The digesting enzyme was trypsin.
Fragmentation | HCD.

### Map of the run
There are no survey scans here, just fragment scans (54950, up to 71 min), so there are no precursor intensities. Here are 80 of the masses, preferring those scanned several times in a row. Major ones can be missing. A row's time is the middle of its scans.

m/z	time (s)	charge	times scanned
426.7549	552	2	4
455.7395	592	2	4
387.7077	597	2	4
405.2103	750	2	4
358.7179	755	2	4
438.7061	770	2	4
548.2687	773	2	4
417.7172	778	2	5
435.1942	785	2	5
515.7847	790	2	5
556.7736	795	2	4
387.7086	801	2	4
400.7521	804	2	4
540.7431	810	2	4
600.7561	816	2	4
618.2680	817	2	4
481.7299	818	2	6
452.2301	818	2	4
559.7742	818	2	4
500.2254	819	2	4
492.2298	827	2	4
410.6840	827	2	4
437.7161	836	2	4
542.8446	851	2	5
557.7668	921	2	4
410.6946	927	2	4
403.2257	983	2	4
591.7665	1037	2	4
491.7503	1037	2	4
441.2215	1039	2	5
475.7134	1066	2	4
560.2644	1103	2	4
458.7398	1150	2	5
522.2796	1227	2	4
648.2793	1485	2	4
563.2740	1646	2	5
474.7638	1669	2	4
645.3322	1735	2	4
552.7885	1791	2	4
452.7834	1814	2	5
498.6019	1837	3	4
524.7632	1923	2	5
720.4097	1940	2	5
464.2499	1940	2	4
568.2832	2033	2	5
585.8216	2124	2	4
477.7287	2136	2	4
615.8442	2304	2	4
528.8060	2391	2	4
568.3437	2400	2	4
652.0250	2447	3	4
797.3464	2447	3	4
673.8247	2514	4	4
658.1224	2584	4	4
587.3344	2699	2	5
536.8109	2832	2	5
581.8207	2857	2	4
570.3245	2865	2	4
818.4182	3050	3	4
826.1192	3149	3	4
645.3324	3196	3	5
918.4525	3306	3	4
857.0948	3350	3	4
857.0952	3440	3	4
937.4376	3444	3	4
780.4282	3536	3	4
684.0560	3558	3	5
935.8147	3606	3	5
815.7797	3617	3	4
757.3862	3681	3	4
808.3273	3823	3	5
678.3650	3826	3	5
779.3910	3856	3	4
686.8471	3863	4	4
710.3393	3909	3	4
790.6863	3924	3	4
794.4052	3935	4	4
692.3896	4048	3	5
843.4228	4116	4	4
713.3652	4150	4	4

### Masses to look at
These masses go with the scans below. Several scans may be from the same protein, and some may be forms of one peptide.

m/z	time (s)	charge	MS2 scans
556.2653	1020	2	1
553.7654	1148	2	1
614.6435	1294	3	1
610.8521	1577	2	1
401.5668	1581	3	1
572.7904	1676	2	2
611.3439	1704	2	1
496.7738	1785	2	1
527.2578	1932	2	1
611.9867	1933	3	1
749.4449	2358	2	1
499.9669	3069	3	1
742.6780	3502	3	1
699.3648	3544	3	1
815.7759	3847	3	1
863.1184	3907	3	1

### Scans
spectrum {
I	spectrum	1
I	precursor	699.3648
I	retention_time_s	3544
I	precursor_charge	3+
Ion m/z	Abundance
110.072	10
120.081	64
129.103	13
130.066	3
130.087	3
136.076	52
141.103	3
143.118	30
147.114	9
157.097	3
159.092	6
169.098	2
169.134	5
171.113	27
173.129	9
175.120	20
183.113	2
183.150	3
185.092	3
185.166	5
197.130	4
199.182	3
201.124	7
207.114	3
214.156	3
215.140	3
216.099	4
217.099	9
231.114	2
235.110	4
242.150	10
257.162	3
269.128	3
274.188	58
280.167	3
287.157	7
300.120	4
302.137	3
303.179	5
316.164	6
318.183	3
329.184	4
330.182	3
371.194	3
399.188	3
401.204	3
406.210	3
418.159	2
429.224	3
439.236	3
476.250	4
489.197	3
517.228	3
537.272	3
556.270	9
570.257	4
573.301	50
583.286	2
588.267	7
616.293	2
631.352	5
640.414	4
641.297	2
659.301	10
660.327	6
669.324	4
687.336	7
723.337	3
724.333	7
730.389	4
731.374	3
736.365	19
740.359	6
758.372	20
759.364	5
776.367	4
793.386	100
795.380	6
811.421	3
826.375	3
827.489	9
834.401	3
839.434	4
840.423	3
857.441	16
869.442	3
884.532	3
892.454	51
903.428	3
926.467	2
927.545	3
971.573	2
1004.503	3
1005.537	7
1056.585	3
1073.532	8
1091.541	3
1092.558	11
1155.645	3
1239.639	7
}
Ion assignments: 175.120 is y(1)+ +R; 274.188 is y(2)+ +V; 476.250 is y(4)+ +SD; 573.301 is y(5)+ +P; 287.157 is y(5)++; 736.365 is y(6)+ +Y; 793.386 is y(7)+ +G; 892.454 is y(8)+ +V; 1005.537 is y(9)+ +I; 1239.639 is y(11)+ +FS; 171.113 is b(2)+ +AV; 242.150 is b(3)+ +A; 329.184 is b(4)+ +S; 659.301 is b(7)+ +QSD; 758.372 is b(8)+ +V; 857.441 is b(9)+ +V; 1004.503 is b(10)+ +F; 1091.541 is b(11)+ +S; 257.162 is y(2)-NH3+; 556.270 is y(5)-NH3+; 776.367 is y(7)-NH3+; 811.421 is y(15)-H2O++; 439.236 is b(5)-H2O+; 641.297 is b(7)-H2O+; 740.359 is b(8)-H2O+; 839.434 is b(9)-H2O+; 1073.532 is b(11)-H2O+; 143.118 is a(2)+; 214.156 is a(3)+; 129.103 is int(VG-CO); 157.097 is int(VG); 173.129 is int(SI-CO); 183.113 is int(SI-H2O); 185.092 is int(PS); 201.124 is int(SI); 207.114 is int(FS-CO); 216.099 is int(SQ); 217.099 is int(FS-H2O); 235.110 is int(FS); 300.120 is int(PSD); 302.137 is int(SDV); 399.188 is int(PSDV); 401.204 is int(SDVV); 418.159 is int(SQSD); 120.081 is F immonium; 136.076 is Y immonium
ID: AVASQSDVVFSIVGYPSDVR [fairly high, 90%]

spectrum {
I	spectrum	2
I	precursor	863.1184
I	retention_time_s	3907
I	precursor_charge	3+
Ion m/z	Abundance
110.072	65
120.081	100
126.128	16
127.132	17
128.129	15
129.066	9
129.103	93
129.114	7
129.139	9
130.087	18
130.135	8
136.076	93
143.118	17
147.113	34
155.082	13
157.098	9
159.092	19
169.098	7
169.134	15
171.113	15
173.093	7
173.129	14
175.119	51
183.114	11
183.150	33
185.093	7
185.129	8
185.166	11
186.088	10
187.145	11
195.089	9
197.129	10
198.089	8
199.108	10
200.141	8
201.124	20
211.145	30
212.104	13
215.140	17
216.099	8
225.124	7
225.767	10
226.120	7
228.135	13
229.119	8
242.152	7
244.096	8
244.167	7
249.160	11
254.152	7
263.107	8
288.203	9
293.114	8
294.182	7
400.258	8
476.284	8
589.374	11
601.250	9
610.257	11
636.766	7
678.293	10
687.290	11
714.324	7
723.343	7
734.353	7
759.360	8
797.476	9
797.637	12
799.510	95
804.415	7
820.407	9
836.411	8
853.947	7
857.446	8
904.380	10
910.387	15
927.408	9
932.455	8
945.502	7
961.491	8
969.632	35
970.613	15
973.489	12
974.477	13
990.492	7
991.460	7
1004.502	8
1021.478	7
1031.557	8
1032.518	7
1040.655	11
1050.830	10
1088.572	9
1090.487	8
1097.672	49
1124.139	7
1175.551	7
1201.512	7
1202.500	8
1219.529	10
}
Ion assignments: 175.119 is y(1)+ +R; 288.203 is y(2)+ +L; 476.284 is y(4)+ +ST; 589.374 is y(5)+ +I; 799.510 is y(7)+ +PI; 400.258 is y(7)++; 969.632 is y(9)+ +GL; 1040.655 is y(10)+ +A; 1097.672 is y(11)+ +G; 216.099 is b(2)+ +QS; 927.408 is b(7)+; 1090.487 is b(8)+ +Y; 1219.529 is b(9)+ +E; 610.257 is b(9)++; 198.089 is b(2)-H2O+; 910.387 is b(7)-NH3+; 1201.512 is b(9)-H2O+; 1202.500 is b(9)-NH3+; 601.250 is b(9)-H2O++; 636.766 is b(10)-H2O++; 687.290 is b(11)-H2O++; 991.460 is b(18)-NH3++; 857.446 is parent-NH3+++; 186.088 is int(GAG); 228.135 is int(VGA); 242.152 is int(AGL); 110.072 is H immonium; 120.081 is F immonium; 129.114 is R immonium; 136.076 is Y immonium
ID: QSYTHYFYEATVGAGLPIISTLR [fairly high, 90%]

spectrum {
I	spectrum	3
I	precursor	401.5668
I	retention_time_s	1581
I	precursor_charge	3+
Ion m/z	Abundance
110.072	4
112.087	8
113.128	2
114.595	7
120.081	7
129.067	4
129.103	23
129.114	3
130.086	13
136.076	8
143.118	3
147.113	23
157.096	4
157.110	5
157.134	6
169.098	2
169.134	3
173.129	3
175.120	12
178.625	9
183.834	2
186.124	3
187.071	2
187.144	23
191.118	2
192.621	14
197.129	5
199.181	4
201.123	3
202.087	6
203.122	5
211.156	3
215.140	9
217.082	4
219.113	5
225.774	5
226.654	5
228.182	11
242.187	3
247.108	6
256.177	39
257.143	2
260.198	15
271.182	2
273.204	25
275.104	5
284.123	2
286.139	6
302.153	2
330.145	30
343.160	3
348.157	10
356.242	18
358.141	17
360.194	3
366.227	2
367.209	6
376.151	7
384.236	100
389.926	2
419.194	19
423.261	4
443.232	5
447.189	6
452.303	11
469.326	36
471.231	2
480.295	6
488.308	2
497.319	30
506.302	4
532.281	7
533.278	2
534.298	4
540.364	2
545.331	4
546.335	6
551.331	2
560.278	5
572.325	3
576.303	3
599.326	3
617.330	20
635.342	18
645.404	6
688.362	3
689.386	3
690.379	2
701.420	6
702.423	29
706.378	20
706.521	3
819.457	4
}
Ion assignments: 147.113 is y(1)+ +K; 260.198 is y(2)+ +L; 423.261 is y(3)+ +Y; 506.302 is y(4)+ +T[-18.0106]; 635.342 is y(5)+ +E; 706.378 is y(6)+ +A; 819.457 is y(7)+ +L; 256.177 is b(2)+ +RV; 384.236 is b(3)+ +Q; 192.621 is b(3)++; 497.319 is b(4)+ +L; 129.103 is y(1)-H2O+; 130.086 is y(1)-NH3+; 242.187 is y(2)-H2O+; 617.330 is y(5)-H2O+; 688.362 is y(6)-H2O+; 366.227 is b(3)-H2O+; 367.209 is b(3)-NH3+; 480.295 is b(4)-NH3+; 551.331 is b(5)-NH3+; 129.114 is a(1)+; 228.182 is a(2)+; 356.242 is a(3)+; 469.326 is a(4)+; 219.113 is int(T[-18.0106]Y-CO); 247.108 is int(T[-18.0106]Y); 284.123 is int(AET[-18.0106]); 358.141 is int(ET[-18.0106]Y-H2O); 360.194 is int(T[-18.0106]YL); 376.151 is int(ET[-18.0106]Y); 447.189 is int(AET[-18.0106]Y); 112.087 is R-NH3 immonium; 136.076 is Y immonium
ID: RVQLAET[-18.0106]YLK [medium, 80%]; RVQLAE[-18.0106]TYLK [very low, 10%]
The fragments leave the site open.

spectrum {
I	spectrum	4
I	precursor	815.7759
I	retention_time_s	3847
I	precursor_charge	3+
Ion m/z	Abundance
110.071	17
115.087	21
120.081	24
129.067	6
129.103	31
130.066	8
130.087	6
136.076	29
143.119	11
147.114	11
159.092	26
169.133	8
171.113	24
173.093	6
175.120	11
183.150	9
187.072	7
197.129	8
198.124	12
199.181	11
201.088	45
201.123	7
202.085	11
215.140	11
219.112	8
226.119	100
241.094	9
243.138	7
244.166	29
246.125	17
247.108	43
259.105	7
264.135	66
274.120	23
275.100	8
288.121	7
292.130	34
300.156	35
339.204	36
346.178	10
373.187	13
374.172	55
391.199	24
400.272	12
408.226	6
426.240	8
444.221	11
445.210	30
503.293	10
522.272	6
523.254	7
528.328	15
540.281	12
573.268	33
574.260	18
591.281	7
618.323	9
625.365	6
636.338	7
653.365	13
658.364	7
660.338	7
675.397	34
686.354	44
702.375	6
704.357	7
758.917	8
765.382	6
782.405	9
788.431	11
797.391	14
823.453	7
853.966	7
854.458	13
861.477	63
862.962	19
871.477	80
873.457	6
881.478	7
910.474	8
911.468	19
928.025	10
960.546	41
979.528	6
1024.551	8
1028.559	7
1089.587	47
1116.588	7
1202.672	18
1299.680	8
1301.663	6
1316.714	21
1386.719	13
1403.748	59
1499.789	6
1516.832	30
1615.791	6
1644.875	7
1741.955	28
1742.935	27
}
Ion assignments: 147.114 is y(1)+ +K; 244.166 is y(2)+ +P; 400.272 is y(3)+ +R; 528.328 is y(4)+ +Q; 675.397 is y(5)+ +F; 861.477 is y(6)+ +W; 960.546 is y(7)+ +V; 1089.587 is y(8)+ +E; 1202.672 is y(9)+ +L; 1316.714 is y(10)+ +N; 1403.748 is y(11)+ +S; 702.375 is y(11)++; 1516.832 is y(12)+ +I; 758.917 is y(12)++; 1741.955 is y(14)+ +PQ; 871.477 is y(14)++; 928.025 is y(15)++ +I; 292.130 is b(2)+ +QY; 391.199 is b(3)+ +V; 591.281 is b(5)+ +AE; 129.103 is y(1)-H2O+; 130.087 is y(1)-NH3+; 658.364 is y(5)-NH3+; 1299.680 is y(10)-NH3+; 1386.719 is y(11)-NH3+; 862.962 is y(14)-NH3++; 274.120 is b(2)-H2O+; 373.187 is b(3)-H2O+; 374.172 is b(3)-NH3+; 444.221 is b(4)-H2O+; 445.210 is b(4)-NH3+; 573.268 is b(5)-H2O+; 686.354 is b(6)-H2O+; 911.468 is b(8)-H2O+; 1024.551 is b(9)-H2O+; 264.135 is a(2)+; 143.119 is int(VA-CO); 171.113 is int(VA); 173.093 is int(AE-CO); 198.124 is int(PQ-CO); 201.088 is int(AE); 201.123 is int(IS); 202.085 is int(SN); 226.119 is int(PQ); 300.156 is int(VAE); 339.204 is int(IPQ); 540.281 is int(PQISN); 653.365 is int(PQISNL); 120.081 is F immonium; 136.076 is Y immonium; 159.092 is W immonium
ID: QYVAEIPQISNLEVWFQRPK [fairly high, 90%]

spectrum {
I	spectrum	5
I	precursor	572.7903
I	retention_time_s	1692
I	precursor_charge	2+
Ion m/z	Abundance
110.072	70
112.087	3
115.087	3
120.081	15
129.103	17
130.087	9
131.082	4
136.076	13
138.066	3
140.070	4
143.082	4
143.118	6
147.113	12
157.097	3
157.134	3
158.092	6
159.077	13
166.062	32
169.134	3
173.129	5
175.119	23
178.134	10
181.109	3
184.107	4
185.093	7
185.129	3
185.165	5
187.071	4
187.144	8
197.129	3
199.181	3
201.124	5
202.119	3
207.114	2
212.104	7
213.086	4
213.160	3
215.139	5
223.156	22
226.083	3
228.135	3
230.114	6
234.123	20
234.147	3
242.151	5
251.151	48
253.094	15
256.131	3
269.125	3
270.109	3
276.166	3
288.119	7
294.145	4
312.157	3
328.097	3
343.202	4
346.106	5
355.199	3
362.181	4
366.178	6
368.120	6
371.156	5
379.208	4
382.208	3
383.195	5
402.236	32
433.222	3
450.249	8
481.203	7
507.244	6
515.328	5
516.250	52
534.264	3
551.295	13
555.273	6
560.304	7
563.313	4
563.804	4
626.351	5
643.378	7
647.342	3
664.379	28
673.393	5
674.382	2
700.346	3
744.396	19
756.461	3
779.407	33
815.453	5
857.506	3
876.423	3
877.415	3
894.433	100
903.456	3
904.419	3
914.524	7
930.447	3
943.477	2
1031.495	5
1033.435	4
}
Ion assignments: 175.119 is y(1)+ +R; 379.208 is y(3)+ +GF; 450.249 is y(4)+ +A; 551.295 is y(5)+ +T; 664.379 is y(6)+ +L; 779.407 is y(7)+ +D; 894.433 is y(8)+ +D; 1031.495 is y(9)+ +H; 516.250 is y(9)++; 251.151 is b(2)+ +LH; 366.178 is b(3)+ +D; 481.203 is b(4)+ +D; 158.092 is y(1)-NH3+; 362.181 is y(3)-NH3+; 433.222 is y(4)-NH3+; 534.264 is y(5)-NH3+; 876.423 is y(8)-H2O+; 877.415 is y(8)-NH3+; 507.244 is y(9)-H2O++; 223.156 is a(2)+; 187.144 is int(LT-CO); 197.129 is int(LT-H2O); 212.104 is int(TAG-H2O); 215.139 is int(LT); 230.114 is int(TAG); 253.094 is int(HD); 368.120 is int(HDD); 110.072 is H immonium; 112.087 is R-NH3 immonium; 120.081 is F immonium
ID: LHDDLTAGFR [high, 99%]

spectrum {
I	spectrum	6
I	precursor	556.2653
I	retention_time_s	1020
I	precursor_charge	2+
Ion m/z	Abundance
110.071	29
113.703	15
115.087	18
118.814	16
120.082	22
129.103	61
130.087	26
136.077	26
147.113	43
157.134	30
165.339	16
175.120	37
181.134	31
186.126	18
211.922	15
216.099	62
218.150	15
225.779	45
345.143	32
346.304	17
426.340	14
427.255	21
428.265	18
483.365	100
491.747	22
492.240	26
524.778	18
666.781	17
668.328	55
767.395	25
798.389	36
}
Ion assignments: 147.113 is y(1)+ +K; 218.150 is y(2)+ +A; 668.328 is y(6)+; 767.395 is y(7)+ +V; 216.099 is b(2)+ +TN; 345.143 is b(3)+ +E; 129.103 is y(1)-H2O+; 130.087 is y(1)-NH3+; 136.077 is Y immonium
ID: TNEVTGEYAK [fairly high, 90%]

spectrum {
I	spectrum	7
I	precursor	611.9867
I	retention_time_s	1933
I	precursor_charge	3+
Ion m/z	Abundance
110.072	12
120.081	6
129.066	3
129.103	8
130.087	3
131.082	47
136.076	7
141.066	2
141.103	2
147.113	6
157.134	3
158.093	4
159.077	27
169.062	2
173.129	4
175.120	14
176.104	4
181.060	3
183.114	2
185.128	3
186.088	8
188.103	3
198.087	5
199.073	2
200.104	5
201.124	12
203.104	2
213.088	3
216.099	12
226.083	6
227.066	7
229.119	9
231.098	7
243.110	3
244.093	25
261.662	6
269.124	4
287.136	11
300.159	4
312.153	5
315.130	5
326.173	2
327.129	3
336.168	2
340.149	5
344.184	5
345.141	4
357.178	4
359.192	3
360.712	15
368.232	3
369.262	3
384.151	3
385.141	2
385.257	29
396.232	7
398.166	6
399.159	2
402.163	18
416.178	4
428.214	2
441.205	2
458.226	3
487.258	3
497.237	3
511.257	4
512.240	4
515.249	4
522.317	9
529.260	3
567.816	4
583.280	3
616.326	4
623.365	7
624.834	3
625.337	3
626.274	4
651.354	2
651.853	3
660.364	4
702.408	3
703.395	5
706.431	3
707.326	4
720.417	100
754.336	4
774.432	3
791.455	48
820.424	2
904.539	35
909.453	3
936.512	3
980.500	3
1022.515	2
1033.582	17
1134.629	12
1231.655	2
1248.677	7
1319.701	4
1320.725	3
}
Ion assignments: 175.120 is y(1)+ +R; 385.257 is y(3)+ +PI; 522.317 is y(4)+ +H; 261.662 is y(4)++; 623.365 is y(5)+ +T; 720.417 is y(6)+ +P; 360.712 is y(6)++; 791.455 is y(7)+ +A; 396.232 is y(7)++; 904.539 is y(8)+ +L; 1033.582 is y(9)+ +E; 1134.629 is y(10)+ +T; 567.816 is y(10)++; 1248.677 is y(11)+ +N; 624.834 is y(11)++; 1319.701 is y(12)+ +A; 660.364 is y(12)++; 159.077 is b(2)+ +SA; 287.136 is b(3)+ +Q; 402.163 is b(4)+ +D; 515.249 is b(5)+ +I; 158.093 is y(1)-NH3+; 368.232 is y(3)-NH3+; 702.408 is y(6)-H2O+; 703.395 is y(6)-NH3+; 774.432 is y(7)-NH3+; 1231.655 is y(11)-NH3+; 616.326 is y(11)-NH3++; 651.354 is y(12)-H2O++; 141.066 is b(2)-H2O+; 269.124 is b(3)-H2O+; 384.151 is b(4)-H2O+; 385.141 is b(4)-NH3+; 497.237 is b(5)-H2O+; 131.082 is a(2)+; 157.134 is int(IA-CO); 185.128 is int(IA); 186.088 is int(AN); 188.103 is int(NT-CO); 198.087 is int(NT-H2O); 200.104 is int(AQ); 201.124 is int(DI-CO); 203.104 is int(TE-CO); 213.088 is int(TE-H2O); 216.099 is int(NT); 229.119 is int(DI); 231.098 is int(TE); 244.093 is int(QD); 300.159 is int(DIA); 315.130 is int(AQD); 326.173 is int(TEL-H2O); 327.129 is int(NTE-H2O); 336.168 is int(PTH); 344.184 is int(TEL); 345.141 is int(NTE); 357.178 is int(QDI); 416.178 is int(ANTE); 428.214 is int(AQDI); 458.226 is int(NTEL); 110.072 is H immonium; 625.337 is y(11)++ isotope; 651.853 is y(12)-H2O++ isotope
ID: SAQDIANTELAPTHPIR [high, 99%]

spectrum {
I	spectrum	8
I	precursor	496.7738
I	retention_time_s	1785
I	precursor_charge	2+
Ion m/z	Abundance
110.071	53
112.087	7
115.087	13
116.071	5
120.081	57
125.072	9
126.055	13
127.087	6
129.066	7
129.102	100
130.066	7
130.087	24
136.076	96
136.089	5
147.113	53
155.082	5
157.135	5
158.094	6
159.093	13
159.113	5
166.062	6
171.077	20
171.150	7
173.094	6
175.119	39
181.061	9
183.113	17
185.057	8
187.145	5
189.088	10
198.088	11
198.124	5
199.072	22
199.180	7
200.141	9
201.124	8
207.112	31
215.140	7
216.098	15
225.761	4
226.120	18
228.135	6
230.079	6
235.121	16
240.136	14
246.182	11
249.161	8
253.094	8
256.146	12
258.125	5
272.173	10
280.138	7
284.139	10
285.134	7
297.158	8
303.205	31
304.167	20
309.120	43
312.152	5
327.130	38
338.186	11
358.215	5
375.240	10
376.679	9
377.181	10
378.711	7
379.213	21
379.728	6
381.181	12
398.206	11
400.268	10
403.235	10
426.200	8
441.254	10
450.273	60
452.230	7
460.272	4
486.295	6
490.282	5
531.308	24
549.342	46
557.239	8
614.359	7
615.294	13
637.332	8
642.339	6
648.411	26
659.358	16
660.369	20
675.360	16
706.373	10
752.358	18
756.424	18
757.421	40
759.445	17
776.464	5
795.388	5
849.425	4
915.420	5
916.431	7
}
Ion assignments: 147.113 is y(1)+ +K; 246.182 is y(2)+ +V; 303.205 is y(3)+ +G; 450.273 is y(4)+ +F; 549.342 is y(5)+ +V; 648.411 is y(6)+ +V; 776.464 is y(7)+ +Q; 129.102 is y(1)-H2O+; 130.087 is y(1)-NH3+; 759.445 is y(7)-NH3+; 199.072 is b(2)-H2O+; 327.130 is b(3)-H2O+; 426.200 is b(4)-H2O+; 189.088 is a(2)+; 304.167 is int(VFG); 403.235 is int(VVFG); 120.081 is F immonium
ID: ESQVVFGVK [high, 99%]

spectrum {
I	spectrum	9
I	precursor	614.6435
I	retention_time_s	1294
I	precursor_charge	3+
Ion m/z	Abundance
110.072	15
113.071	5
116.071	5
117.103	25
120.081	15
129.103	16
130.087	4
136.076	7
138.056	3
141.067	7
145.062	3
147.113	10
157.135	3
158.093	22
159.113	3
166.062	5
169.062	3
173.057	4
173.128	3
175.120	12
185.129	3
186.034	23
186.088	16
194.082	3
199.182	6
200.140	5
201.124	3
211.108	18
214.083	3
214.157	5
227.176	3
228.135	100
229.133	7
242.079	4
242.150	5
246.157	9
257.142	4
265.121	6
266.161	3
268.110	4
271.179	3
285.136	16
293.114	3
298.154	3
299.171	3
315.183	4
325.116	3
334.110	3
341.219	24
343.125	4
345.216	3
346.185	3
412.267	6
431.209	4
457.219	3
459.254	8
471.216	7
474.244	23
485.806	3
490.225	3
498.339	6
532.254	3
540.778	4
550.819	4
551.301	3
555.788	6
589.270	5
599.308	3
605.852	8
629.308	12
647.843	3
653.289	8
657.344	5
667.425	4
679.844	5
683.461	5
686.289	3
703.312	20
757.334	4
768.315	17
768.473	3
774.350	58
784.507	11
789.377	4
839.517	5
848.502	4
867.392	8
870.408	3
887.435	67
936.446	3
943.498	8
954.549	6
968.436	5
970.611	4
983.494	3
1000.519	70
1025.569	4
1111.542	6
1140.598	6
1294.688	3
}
Ion assignments: 147.113 is y(1)+ +K; 412.267 is y(3)+ +HK; 667.425 is y(6)+ +AAL; 768.473 is y(7)+ +T; 839.517 is y(8)+ +A; 954.549 is y(9)+ +D; 1025.569 is y(10)+ +A; 1140.598 is y(11)+ +D; 679.844 is y(13)++ +AM[+15.9949]; 186.088 is b(2)+ +NA; 129.103 is y(1)-H2O+; 130.087 is y(1)-NH3+; 647.843 is y(13)-CH4SO++; 169.062 is b(2)-NH3+; 158.093 is a(2)+; 110.072 is H immonium
ID: NAGGAIAM[+15.9949]DADATAALHKK [fairly high, 90%]
Probably mixed in: EESVTGKPLLR/2 at m/z 614.85, with 175.120 is y(1)+; 498.339 is y(4)+; 683.461 is y(6)+; 784.507 is y(7)+; 970.611 is y(9)+

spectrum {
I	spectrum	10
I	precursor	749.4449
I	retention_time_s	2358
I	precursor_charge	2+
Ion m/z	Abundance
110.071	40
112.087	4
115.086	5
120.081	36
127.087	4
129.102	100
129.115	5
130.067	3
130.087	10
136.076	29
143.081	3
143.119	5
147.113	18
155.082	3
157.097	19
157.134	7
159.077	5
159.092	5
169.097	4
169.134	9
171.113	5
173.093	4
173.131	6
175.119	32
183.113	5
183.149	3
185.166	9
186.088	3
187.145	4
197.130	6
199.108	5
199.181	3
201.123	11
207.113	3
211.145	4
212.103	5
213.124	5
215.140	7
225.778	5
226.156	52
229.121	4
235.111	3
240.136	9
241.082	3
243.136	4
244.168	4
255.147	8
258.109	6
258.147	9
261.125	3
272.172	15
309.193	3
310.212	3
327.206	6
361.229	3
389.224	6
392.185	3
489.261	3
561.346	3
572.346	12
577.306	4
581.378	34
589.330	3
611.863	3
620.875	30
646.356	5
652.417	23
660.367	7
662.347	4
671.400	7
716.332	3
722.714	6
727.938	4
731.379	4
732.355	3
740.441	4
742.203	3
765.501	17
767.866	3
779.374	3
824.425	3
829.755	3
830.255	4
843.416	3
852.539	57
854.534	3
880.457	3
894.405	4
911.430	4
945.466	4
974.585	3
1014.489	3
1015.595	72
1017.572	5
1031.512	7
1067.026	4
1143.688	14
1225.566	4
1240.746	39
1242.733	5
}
Ion assignments: 175.119 is y(1)+ +R; 272.172 is y(2)+ +P; 581.378 is y(5)+ +PLV; 652.417 is y(6)+ +A; 765.501 is y(7)+ +L; 852.539 is y(8)+ +S; 1015.595 is y(9)+ +Y; 1143.688 is y(10)+ +K; 572.346 is y(10)++; 1240.746 is y(11)+ +P; 620.875 is y(11)++; 671.400 is y(12)++ +T; 157.097 is b(2)+ +GV; 258.147 is b(3)+ +T; 646.356 is b(6)+ +PKY; 255.147 is y(2)-NH3+; 611.863 is y(11)-H2O++; 240.136 is b(3)-H2O+; 129.102 is a(2)+; 740.441 is parent-H2O++; 169.097 is int(AP); 169.134 is int(VP-CO); 171.113 is int(TP-CO); 173.131 is int(VT-CO); 183.113 is int(VT-H2O); 183.149 is int(PL-CO); 197.130 is int(VP); 199.108 is int(TP); 201.123 is int(VT); 211.145 is int(PL); 226.156 is int(PK); 309.193 is int(TPK-H2O); 310.212 is int(PLV); 327.206 is int(TPK); 112.087 is R-NH3 immonium; 129.115 is R immonium; 136.076 is Y immonium
ID: GVTPKYSLAPLVPR [high, 99%]

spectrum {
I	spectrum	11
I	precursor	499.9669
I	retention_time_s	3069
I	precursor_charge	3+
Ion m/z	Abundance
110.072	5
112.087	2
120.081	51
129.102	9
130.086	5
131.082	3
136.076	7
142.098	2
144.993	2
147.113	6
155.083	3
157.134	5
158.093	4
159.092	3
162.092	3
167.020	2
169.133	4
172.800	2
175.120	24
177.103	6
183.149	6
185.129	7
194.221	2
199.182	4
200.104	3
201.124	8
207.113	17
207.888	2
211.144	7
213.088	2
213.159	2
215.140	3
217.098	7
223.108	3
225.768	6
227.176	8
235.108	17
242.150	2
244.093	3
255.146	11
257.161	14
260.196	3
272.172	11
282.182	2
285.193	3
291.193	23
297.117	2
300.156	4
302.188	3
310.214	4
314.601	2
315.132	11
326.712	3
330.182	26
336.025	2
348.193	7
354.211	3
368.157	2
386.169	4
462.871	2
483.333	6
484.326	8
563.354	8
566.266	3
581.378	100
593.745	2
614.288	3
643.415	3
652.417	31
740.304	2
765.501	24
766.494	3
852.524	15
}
The same neutral mass as scan 10, at another charge, but 12 min later. Recurring here: that scan's y(1)+, y(2)+, y(5)+, y(6)+ and y(7)+.
Ion assignments: 175.120 is y(1)+ +R; 272.172 is y(2)+ +P; 484.326 is y(4)+ +LV; 581.378 is y(5)+ +P; 291.193 is y(5)++; 652.417 is y(6)+ +A; 326.712 is y(6)++; 765.501 is y(7)+ +L; 242.150 is b(5)++; 158.093 is y(1)-NH3+; 255.146 is y(2)-NH3+; 354.211 is y(3)-NH3+; 129.102 is a(2)+; 157.134 is int(LA-CO); 183.149 is int(PL-CO); 185.129 is int(LA); 201.124 is int(VT); 211.144 is int(PL); 213.159 is int(LV); 282.182 is int(LAP); 310.214 is int(PLV); 112.087 is R-NH3 immonium; 136.076 is Y immonium
ID: GVTPKYSLAPLVPR [high, 99%]

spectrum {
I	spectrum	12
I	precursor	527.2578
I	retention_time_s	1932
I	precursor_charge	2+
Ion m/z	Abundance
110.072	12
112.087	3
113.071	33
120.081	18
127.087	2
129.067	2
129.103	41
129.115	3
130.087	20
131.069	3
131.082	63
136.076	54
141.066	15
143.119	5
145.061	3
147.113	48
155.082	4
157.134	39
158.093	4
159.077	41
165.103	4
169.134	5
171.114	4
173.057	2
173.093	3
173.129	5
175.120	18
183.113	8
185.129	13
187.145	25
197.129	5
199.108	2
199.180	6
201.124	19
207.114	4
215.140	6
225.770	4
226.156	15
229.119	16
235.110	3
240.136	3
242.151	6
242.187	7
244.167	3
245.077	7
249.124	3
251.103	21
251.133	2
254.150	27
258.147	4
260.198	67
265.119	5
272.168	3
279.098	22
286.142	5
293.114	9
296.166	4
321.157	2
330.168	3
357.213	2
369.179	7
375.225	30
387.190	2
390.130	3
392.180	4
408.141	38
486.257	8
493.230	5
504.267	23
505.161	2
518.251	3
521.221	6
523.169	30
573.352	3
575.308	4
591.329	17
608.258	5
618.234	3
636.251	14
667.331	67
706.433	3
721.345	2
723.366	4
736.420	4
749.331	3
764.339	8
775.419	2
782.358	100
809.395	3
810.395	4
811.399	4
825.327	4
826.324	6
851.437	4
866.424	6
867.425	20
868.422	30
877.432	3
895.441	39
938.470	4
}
Ion assignments: 147.113 is y(1)+ +K; 260.198 is y(2)+ +L; 375.225 is y(3)+ +D; 504.267 is y(4)+ +E; 667.331 is y(5)+ +Y; 782.358 is y(6)+ +D; 895.441 is y(7)+ +L; 159.077 is b(2)+ +GT; 387.190 is b(4)+ +LD; 129.103 is y(1)-H2O+; 130.087 is y(1)-NH3+; 242.187 is y(2)-H2O+; 357.213 is y(3)-H2O+; 486.257 is y(4)-H2O+; 877.432 is y(7)-H2O+; 141.066 is b(2)-H2O+; 254.150 is b(3)-H2O+; 369.179 is b(4)-H2O+; 131.082 is a(2)+; 244.167 is a(3)+; 518.251 is parent-H2O++; 187.145 is int(TL-CO); 197.129 is int(TL-H2O); 201.124 is int(LD-CO); 215.140 is int(TL); 229.119 is int(LD); 245.077 is int(ED); 251.103 is int(DY-CO); 265.119 is int(YE-CO); 279.098 is int(DY); 293.114 is int(YE); 330.168 is int(TLD); 390.130 is int(DYE-H2O); 392.180 is int(LDY); 408.141 is int(DYE); 493.230 is int(TLDY); 523.169 is int(DYED); 136.076 is Y immonium
ID: GTLDYEDLK [high, 99%]

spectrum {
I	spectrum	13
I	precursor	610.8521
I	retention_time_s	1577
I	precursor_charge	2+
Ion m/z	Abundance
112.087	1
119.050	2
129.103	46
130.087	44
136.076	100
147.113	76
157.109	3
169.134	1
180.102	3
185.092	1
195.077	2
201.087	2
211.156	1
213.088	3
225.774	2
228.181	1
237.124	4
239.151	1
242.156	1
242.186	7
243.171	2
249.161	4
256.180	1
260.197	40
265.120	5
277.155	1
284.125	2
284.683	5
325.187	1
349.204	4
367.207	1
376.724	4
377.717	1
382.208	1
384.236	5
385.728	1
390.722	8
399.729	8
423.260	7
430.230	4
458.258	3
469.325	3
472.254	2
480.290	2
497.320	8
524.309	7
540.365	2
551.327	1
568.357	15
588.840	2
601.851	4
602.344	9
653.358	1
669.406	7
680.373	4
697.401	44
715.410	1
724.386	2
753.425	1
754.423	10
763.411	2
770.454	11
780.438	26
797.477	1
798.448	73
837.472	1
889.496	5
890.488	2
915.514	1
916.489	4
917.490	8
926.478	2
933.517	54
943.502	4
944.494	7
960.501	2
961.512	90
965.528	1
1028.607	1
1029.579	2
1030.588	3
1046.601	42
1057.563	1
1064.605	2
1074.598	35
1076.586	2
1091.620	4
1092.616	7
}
Ion assignments: 147.113 is y(1)+ +K; 260.197 is y(2)+ +L; 423.260 is y(3)+ +Y; 524.309 is y(4)+ +T; 653.358 is y(5)+ +E; 724.386 is y(6)+ +A; 837.472 is y(7)+ +L; 965.528 is y(8)+ +Q; 1064.605 is y(9)+ +V; 256.180 is b(2)+ +RV; 384.236 is b(3)+ +Q; 497.320 is b(4)+ +L; 568.357 is b(5)+ +A; 284.683 is b(5)++; 697.401 is b(6)+ +E; 349.204 is b(6)++; 798.448 is b(7)+ +T; 399.729 is b(7)++; 961.512 is b(8)+ +Y; 1074.598 is b(9)+ +L; 129.103 is y(1)-H2O+; 130.087 is y(1)-NH3+; 242.186 is y(2)-H2O+; 243.171 is y(2)-NH3+; 239.151 is b(2)-NH3+; 367.207 is b(3)-NH3+; 480.290 is b(4)-NH3+; 551.327 is b(5)-NH3+; 680.373 is b(6)-NH3+; 780.438 is b(7)-H2O+; 390.722 is b(7)-H2O++; 943.502 is b(8)-H2O+; 944.494 is b(8)-NH3+; 472.254 is b(8)-H2O++; 1057.563 is b(9)-NH3+; 228.181 is a(2)+; 469.325 is a(4)+; 540.365 is a(5)+; 669.406 is a(6)+; 770.454 is a(7)+; 933.517 is a(8)+; 1046.601 is a(9)+; 601.851 is parent-H2O++; 602.344 is parent-NH3++; 201.087 is int(AE); 237.124 is int(TY-CO); 249.161 is int(YL-CO); 265.120 is int(TY); 277.155 is int(YL); 112.087 is R-NH3 immonium; 136.076 is Y immonium
ID: RVQLAETYLK [high, 99%]

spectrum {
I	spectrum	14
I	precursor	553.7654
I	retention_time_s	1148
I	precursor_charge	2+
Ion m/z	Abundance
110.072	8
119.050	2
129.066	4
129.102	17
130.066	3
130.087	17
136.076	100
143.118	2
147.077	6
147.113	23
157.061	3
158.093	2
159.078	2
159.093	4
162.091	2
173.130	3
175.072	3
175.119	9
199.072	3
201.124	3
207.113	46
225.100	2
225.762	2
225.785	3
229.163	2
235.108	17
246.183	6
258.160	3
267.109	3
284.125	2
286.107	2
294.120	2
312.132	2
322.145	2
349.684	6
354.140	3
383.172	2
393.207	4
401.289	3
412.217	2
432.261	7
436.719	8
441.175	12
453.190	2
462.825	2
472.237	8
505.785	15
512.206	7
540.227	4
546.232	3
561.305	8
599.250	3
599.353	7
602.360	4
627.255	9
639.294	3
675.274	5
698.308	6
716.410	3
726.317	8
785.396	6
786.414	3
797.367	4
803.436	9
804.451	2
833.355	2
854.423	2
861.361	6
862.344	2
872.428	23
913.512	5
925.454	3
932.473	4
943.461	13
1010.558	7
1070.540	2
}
Ion assignments: 147.113 is y(1)+ +K; 246.183 is y(2)+ +V; 432.261 is y(3)+ +W; 561.305 is y(4)+ +E; 349.684 is y(5)++ +H; 785.396 is y(6)+ +S; 393.207 is y(6)++; 872.428 is y(7)+ +S; 436.719 is y(7)++; 943.461 is y(8)+ +A; 472.237 is y(8)++; 235.108 is b(2)+ +YA; 322.145 is b(3)+ +S; 546.232 is b(5)+ +SH; 675.274 is b(6)+ +E; 861.361 is b(7)+ +W; 129.102 is y(1)-H2O+; 130.087 is y(1)-NH3+; 854.423 is y(7)-H2O+; 925.454 is y(8)-H2O+; 207.113 is a(2)+; 833.355 is a(7)+; 147.077 is int(SS-CO); 157.061 is int(SS-H2O); 159.078 is int(AS); 175.072 is int(SS); 225.100 is int(SH); 267.109 is int(HE); 294.120 is int(SSH-H2O); 312.132 is int(SSH); 354.140 is int(SHE); 441.175 is int(SSHE); 453.190 is int(HEW); 110.072 is H immonium; 136.076 is Y immonium; 159.093 is W immonium
ID: YASSHEWVK [high, 99%]

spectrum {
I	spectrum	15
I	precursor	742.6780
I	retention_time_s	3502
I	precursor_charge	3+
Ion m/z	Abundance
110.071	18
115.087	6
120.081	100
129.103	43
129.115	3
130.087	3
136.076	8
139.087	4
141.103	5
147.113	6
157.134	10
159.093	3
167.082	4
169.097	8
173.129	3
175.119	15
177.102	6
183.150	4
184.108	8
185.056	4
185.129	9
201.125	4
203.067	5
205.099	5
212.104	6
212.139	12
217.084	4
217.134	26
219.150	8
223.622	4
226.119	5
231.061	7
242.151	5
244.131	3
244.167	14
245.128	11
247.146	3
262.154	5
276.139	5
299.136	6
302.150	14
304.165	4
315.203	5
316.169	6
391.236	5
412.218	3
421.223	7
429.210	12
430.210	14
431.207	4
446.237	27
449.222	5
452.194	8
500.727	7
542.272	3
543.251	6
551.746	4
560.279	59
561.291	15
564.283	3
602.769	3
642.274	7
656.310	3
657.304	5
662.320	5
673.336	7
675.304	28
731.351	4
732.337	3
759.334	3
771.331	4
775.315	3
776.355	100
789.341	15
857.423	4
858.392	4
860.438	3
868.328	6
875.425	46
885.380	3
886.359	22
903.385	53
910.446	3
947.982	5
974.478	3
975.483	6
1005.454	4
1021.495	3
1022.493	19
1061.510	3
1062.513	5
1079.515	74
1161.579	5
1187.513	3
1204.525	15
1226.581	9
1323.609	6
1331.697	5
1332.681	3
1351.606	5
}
Ion assignments: 175.119 is y(1)+ +R; 262.154 is y(2)+ +S; 446.237 is y(4)+ +PS; 223.622 is y(4)++; 560.279 is y(5)+ +N; 675.304 is y(6)+ +D; 776.355 is y(7)+ +T; 875.425 is y(8)+ +V; 1022.493 is y(9)+ +F; 1079.515 is y(10)+ +G; 1226.581 is y(11)+ +F; 662.320 is y(12)++ +P; 231.061 is b(2)+ +DD; 642.274 is b(6)+; 789.341 is b(7)+ +F; 903.385 is b(8)+ +N; 452.194 is b(8)++; 500.727 is b(9)++ +P; 1204.525 is b(11)+ +FG; 602.769 is b(11)++; 1351.606 is b(12)+ +F; 245.128 is y(2)-NH3+; 429.210 is y(4)-NH3+; 542.272 is y(5)-H2O+; 543.251 is y(5)-NH3+; 657.304 is y(6)-H2O+; 759.334 is y(7)-NH3+; 857.423 is y(8)-H2O+; 858.392 is y(8)-NH3+; 1005.454 is y(9)-NH3+; 1061.510 is y(10)-H2O+; 771.331 is b(7)-H2O+; 885.380 is b(8)-H2O+; 886.359 is b(8)-NH3+; 1187.513 is b(11)-NH3+; 203.067 is a(2)+; 1323.609 is a(12)+; 141.103 is int(PA-CO); 169.097 is int(PA); 173.129 is int(VT-CO); 177.102 is int(FG-CO); 184.108 is int(NP-CO); 201.125 is int(VT); 205.099 is int(FG); 212.104 is int(NP); 217.084 is int(TD); 219.150 is int(FV-CO); 244.131 is int(DK); 247.146 is int(FV); 299.136 is int(NPS); 302.150 is int(PFG); 304.165 is int(GFV); 316.169 is int(PAF); 412.218 is int(DKPA); 430.210 is int(PAFN); 449.222 is int(PFGF); 120.081 is F immonium; 129.115 is R immonium
ID: DDDKPAFNPFGFVTDNPSSR [high, 99%]

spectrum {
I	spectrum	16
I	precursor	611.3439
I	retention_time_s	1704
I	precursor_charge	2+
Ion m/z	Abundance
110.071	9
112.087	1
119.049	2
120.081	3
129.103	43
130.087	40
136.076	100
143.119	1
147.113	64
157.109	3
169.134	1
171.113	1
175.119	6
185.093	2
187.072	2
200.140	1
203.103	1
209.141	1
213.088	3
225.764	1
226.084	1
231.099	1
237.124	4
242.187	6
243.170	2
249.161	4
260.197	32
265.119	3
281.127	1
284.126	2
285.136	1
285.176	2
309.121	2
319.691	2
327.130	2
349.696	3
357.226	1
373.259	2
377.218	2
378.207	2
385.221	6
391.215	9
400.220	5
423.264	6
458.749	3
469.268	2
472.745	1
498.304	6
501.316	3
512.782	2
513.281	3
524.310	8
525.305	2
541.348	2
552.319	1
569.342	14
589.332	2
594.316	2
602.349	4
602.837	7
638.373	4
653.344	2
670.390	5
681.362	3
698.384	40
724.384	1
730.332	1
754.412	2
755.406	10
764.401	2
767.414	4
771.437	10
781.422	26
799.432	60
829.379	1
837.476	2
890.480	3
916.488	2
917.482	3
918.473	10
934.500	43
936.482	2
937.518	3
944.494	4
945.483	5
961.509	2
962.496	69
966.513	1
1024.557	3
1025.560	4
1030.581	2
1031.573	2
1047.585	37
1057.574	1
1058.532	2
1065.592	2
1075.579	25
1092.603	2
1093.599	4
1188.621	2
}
Relative to scan 13, the neutral mass is about 0.98 Da heavier. The peaks in common include scan 13's y(1)+, y(2)+, y(3)+, y(4)+, y(6)+ and y(7)+. Moved by the same mass, divided by the ion's charge: scan 13's b(3)+ to 385.221, b(4)+ to 498.304, b(5)+ to 569.342, b(5)++ to 285.176, b(6)+ to 698.384.
Ion assignments: 147.113 is y(1)+ +K; 260.197 is y(2)+ +L; 423.264 is y(3)+ +Y; 524.310 is y(4)+ +T; 724.384 is y(6)+ +AE; 837.476 is y(7)+ +L; 966.513 is y(8)+ +Q[+0.9840]; 1065.592 is y(9)+ +V; 385.221 is b(3)+ +RVQ[+0.9840]; 498.304 is b(4)+ +L; 569.342 is b(5)+ +A; 285.176 is b(5)++; 698.384 is b(6)+ +E; 349.696 is b(6)++; 799.432 is b(7)+ +T; 400.220 is b(7)++; 962.496 is b(8)+ +Y; 1075.579 is b(9)+ +L; 129.103 is y(1)-H2O+; 130.087 is y(1)-NH3+; 242.187 is y(2)-H2O+; 243.170 is y(2)-NH3+; 552.319 is b(5)-NH3+; 681.362 is b(6)-NH3+; 781.422 is b(7)-H2O+; 391.215 is b(7)-H2O++; 944.494 is b(8)-H2O+; 472.745 is b(8)-H2O++; 1057.574 is b(9)-H2O+; 357.226 is a(3)+; 541.348 is a(5)+; 670.390 is a(6)+; 771.437 is a(7)+; 934.500 is a(8)+; 1047.585 is a(9)+; 602.837 is parent-NH3++; 203.103 is int(ET-CO); 213.088 is int(ET-H2O); 231.099 is int(ET); 237.124 is int(TY-CO); 265.119 is int(TY); 112.087 is R-NH3 immonium; 136.076 is Y immonium
ID: RVQ[+0.9840]LAETYLK [high, 99%]

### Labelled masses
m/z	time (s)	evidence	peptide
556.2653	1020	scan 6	TNEVTGEYAK
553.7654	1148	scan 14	YASSHEWVK
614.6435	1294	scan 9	NAGGAIAM[+15.9949]DADATAALHKK
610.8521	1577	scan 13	RVQLAETYLK
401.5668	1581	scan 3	RVQLAET[-18.0106]YLK (site uncertain)
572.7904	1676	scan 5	LHDDLTAGFR
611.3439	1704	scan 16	RVQ[+0.9840]LAETYLK
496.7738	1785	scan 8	ESQVVFGVK
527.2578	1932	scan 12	GTLDYEDLK
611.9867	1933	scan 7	SAQDIANTELAPTHPIR
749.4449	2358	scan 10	GVTPKYSLAPLVPR
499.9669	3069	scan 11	GVTPKYSLAPLVPR
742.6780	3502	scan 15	DDDKPAFNPFGFVTDNPSSR
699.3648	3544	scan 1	AVASQSDVVFSIVGYPSDVR
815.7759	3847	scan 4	QYVAEIPQISNLEVWFQRPK
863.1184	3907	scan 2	QSYTHYFYEATVGAGLPIISTLR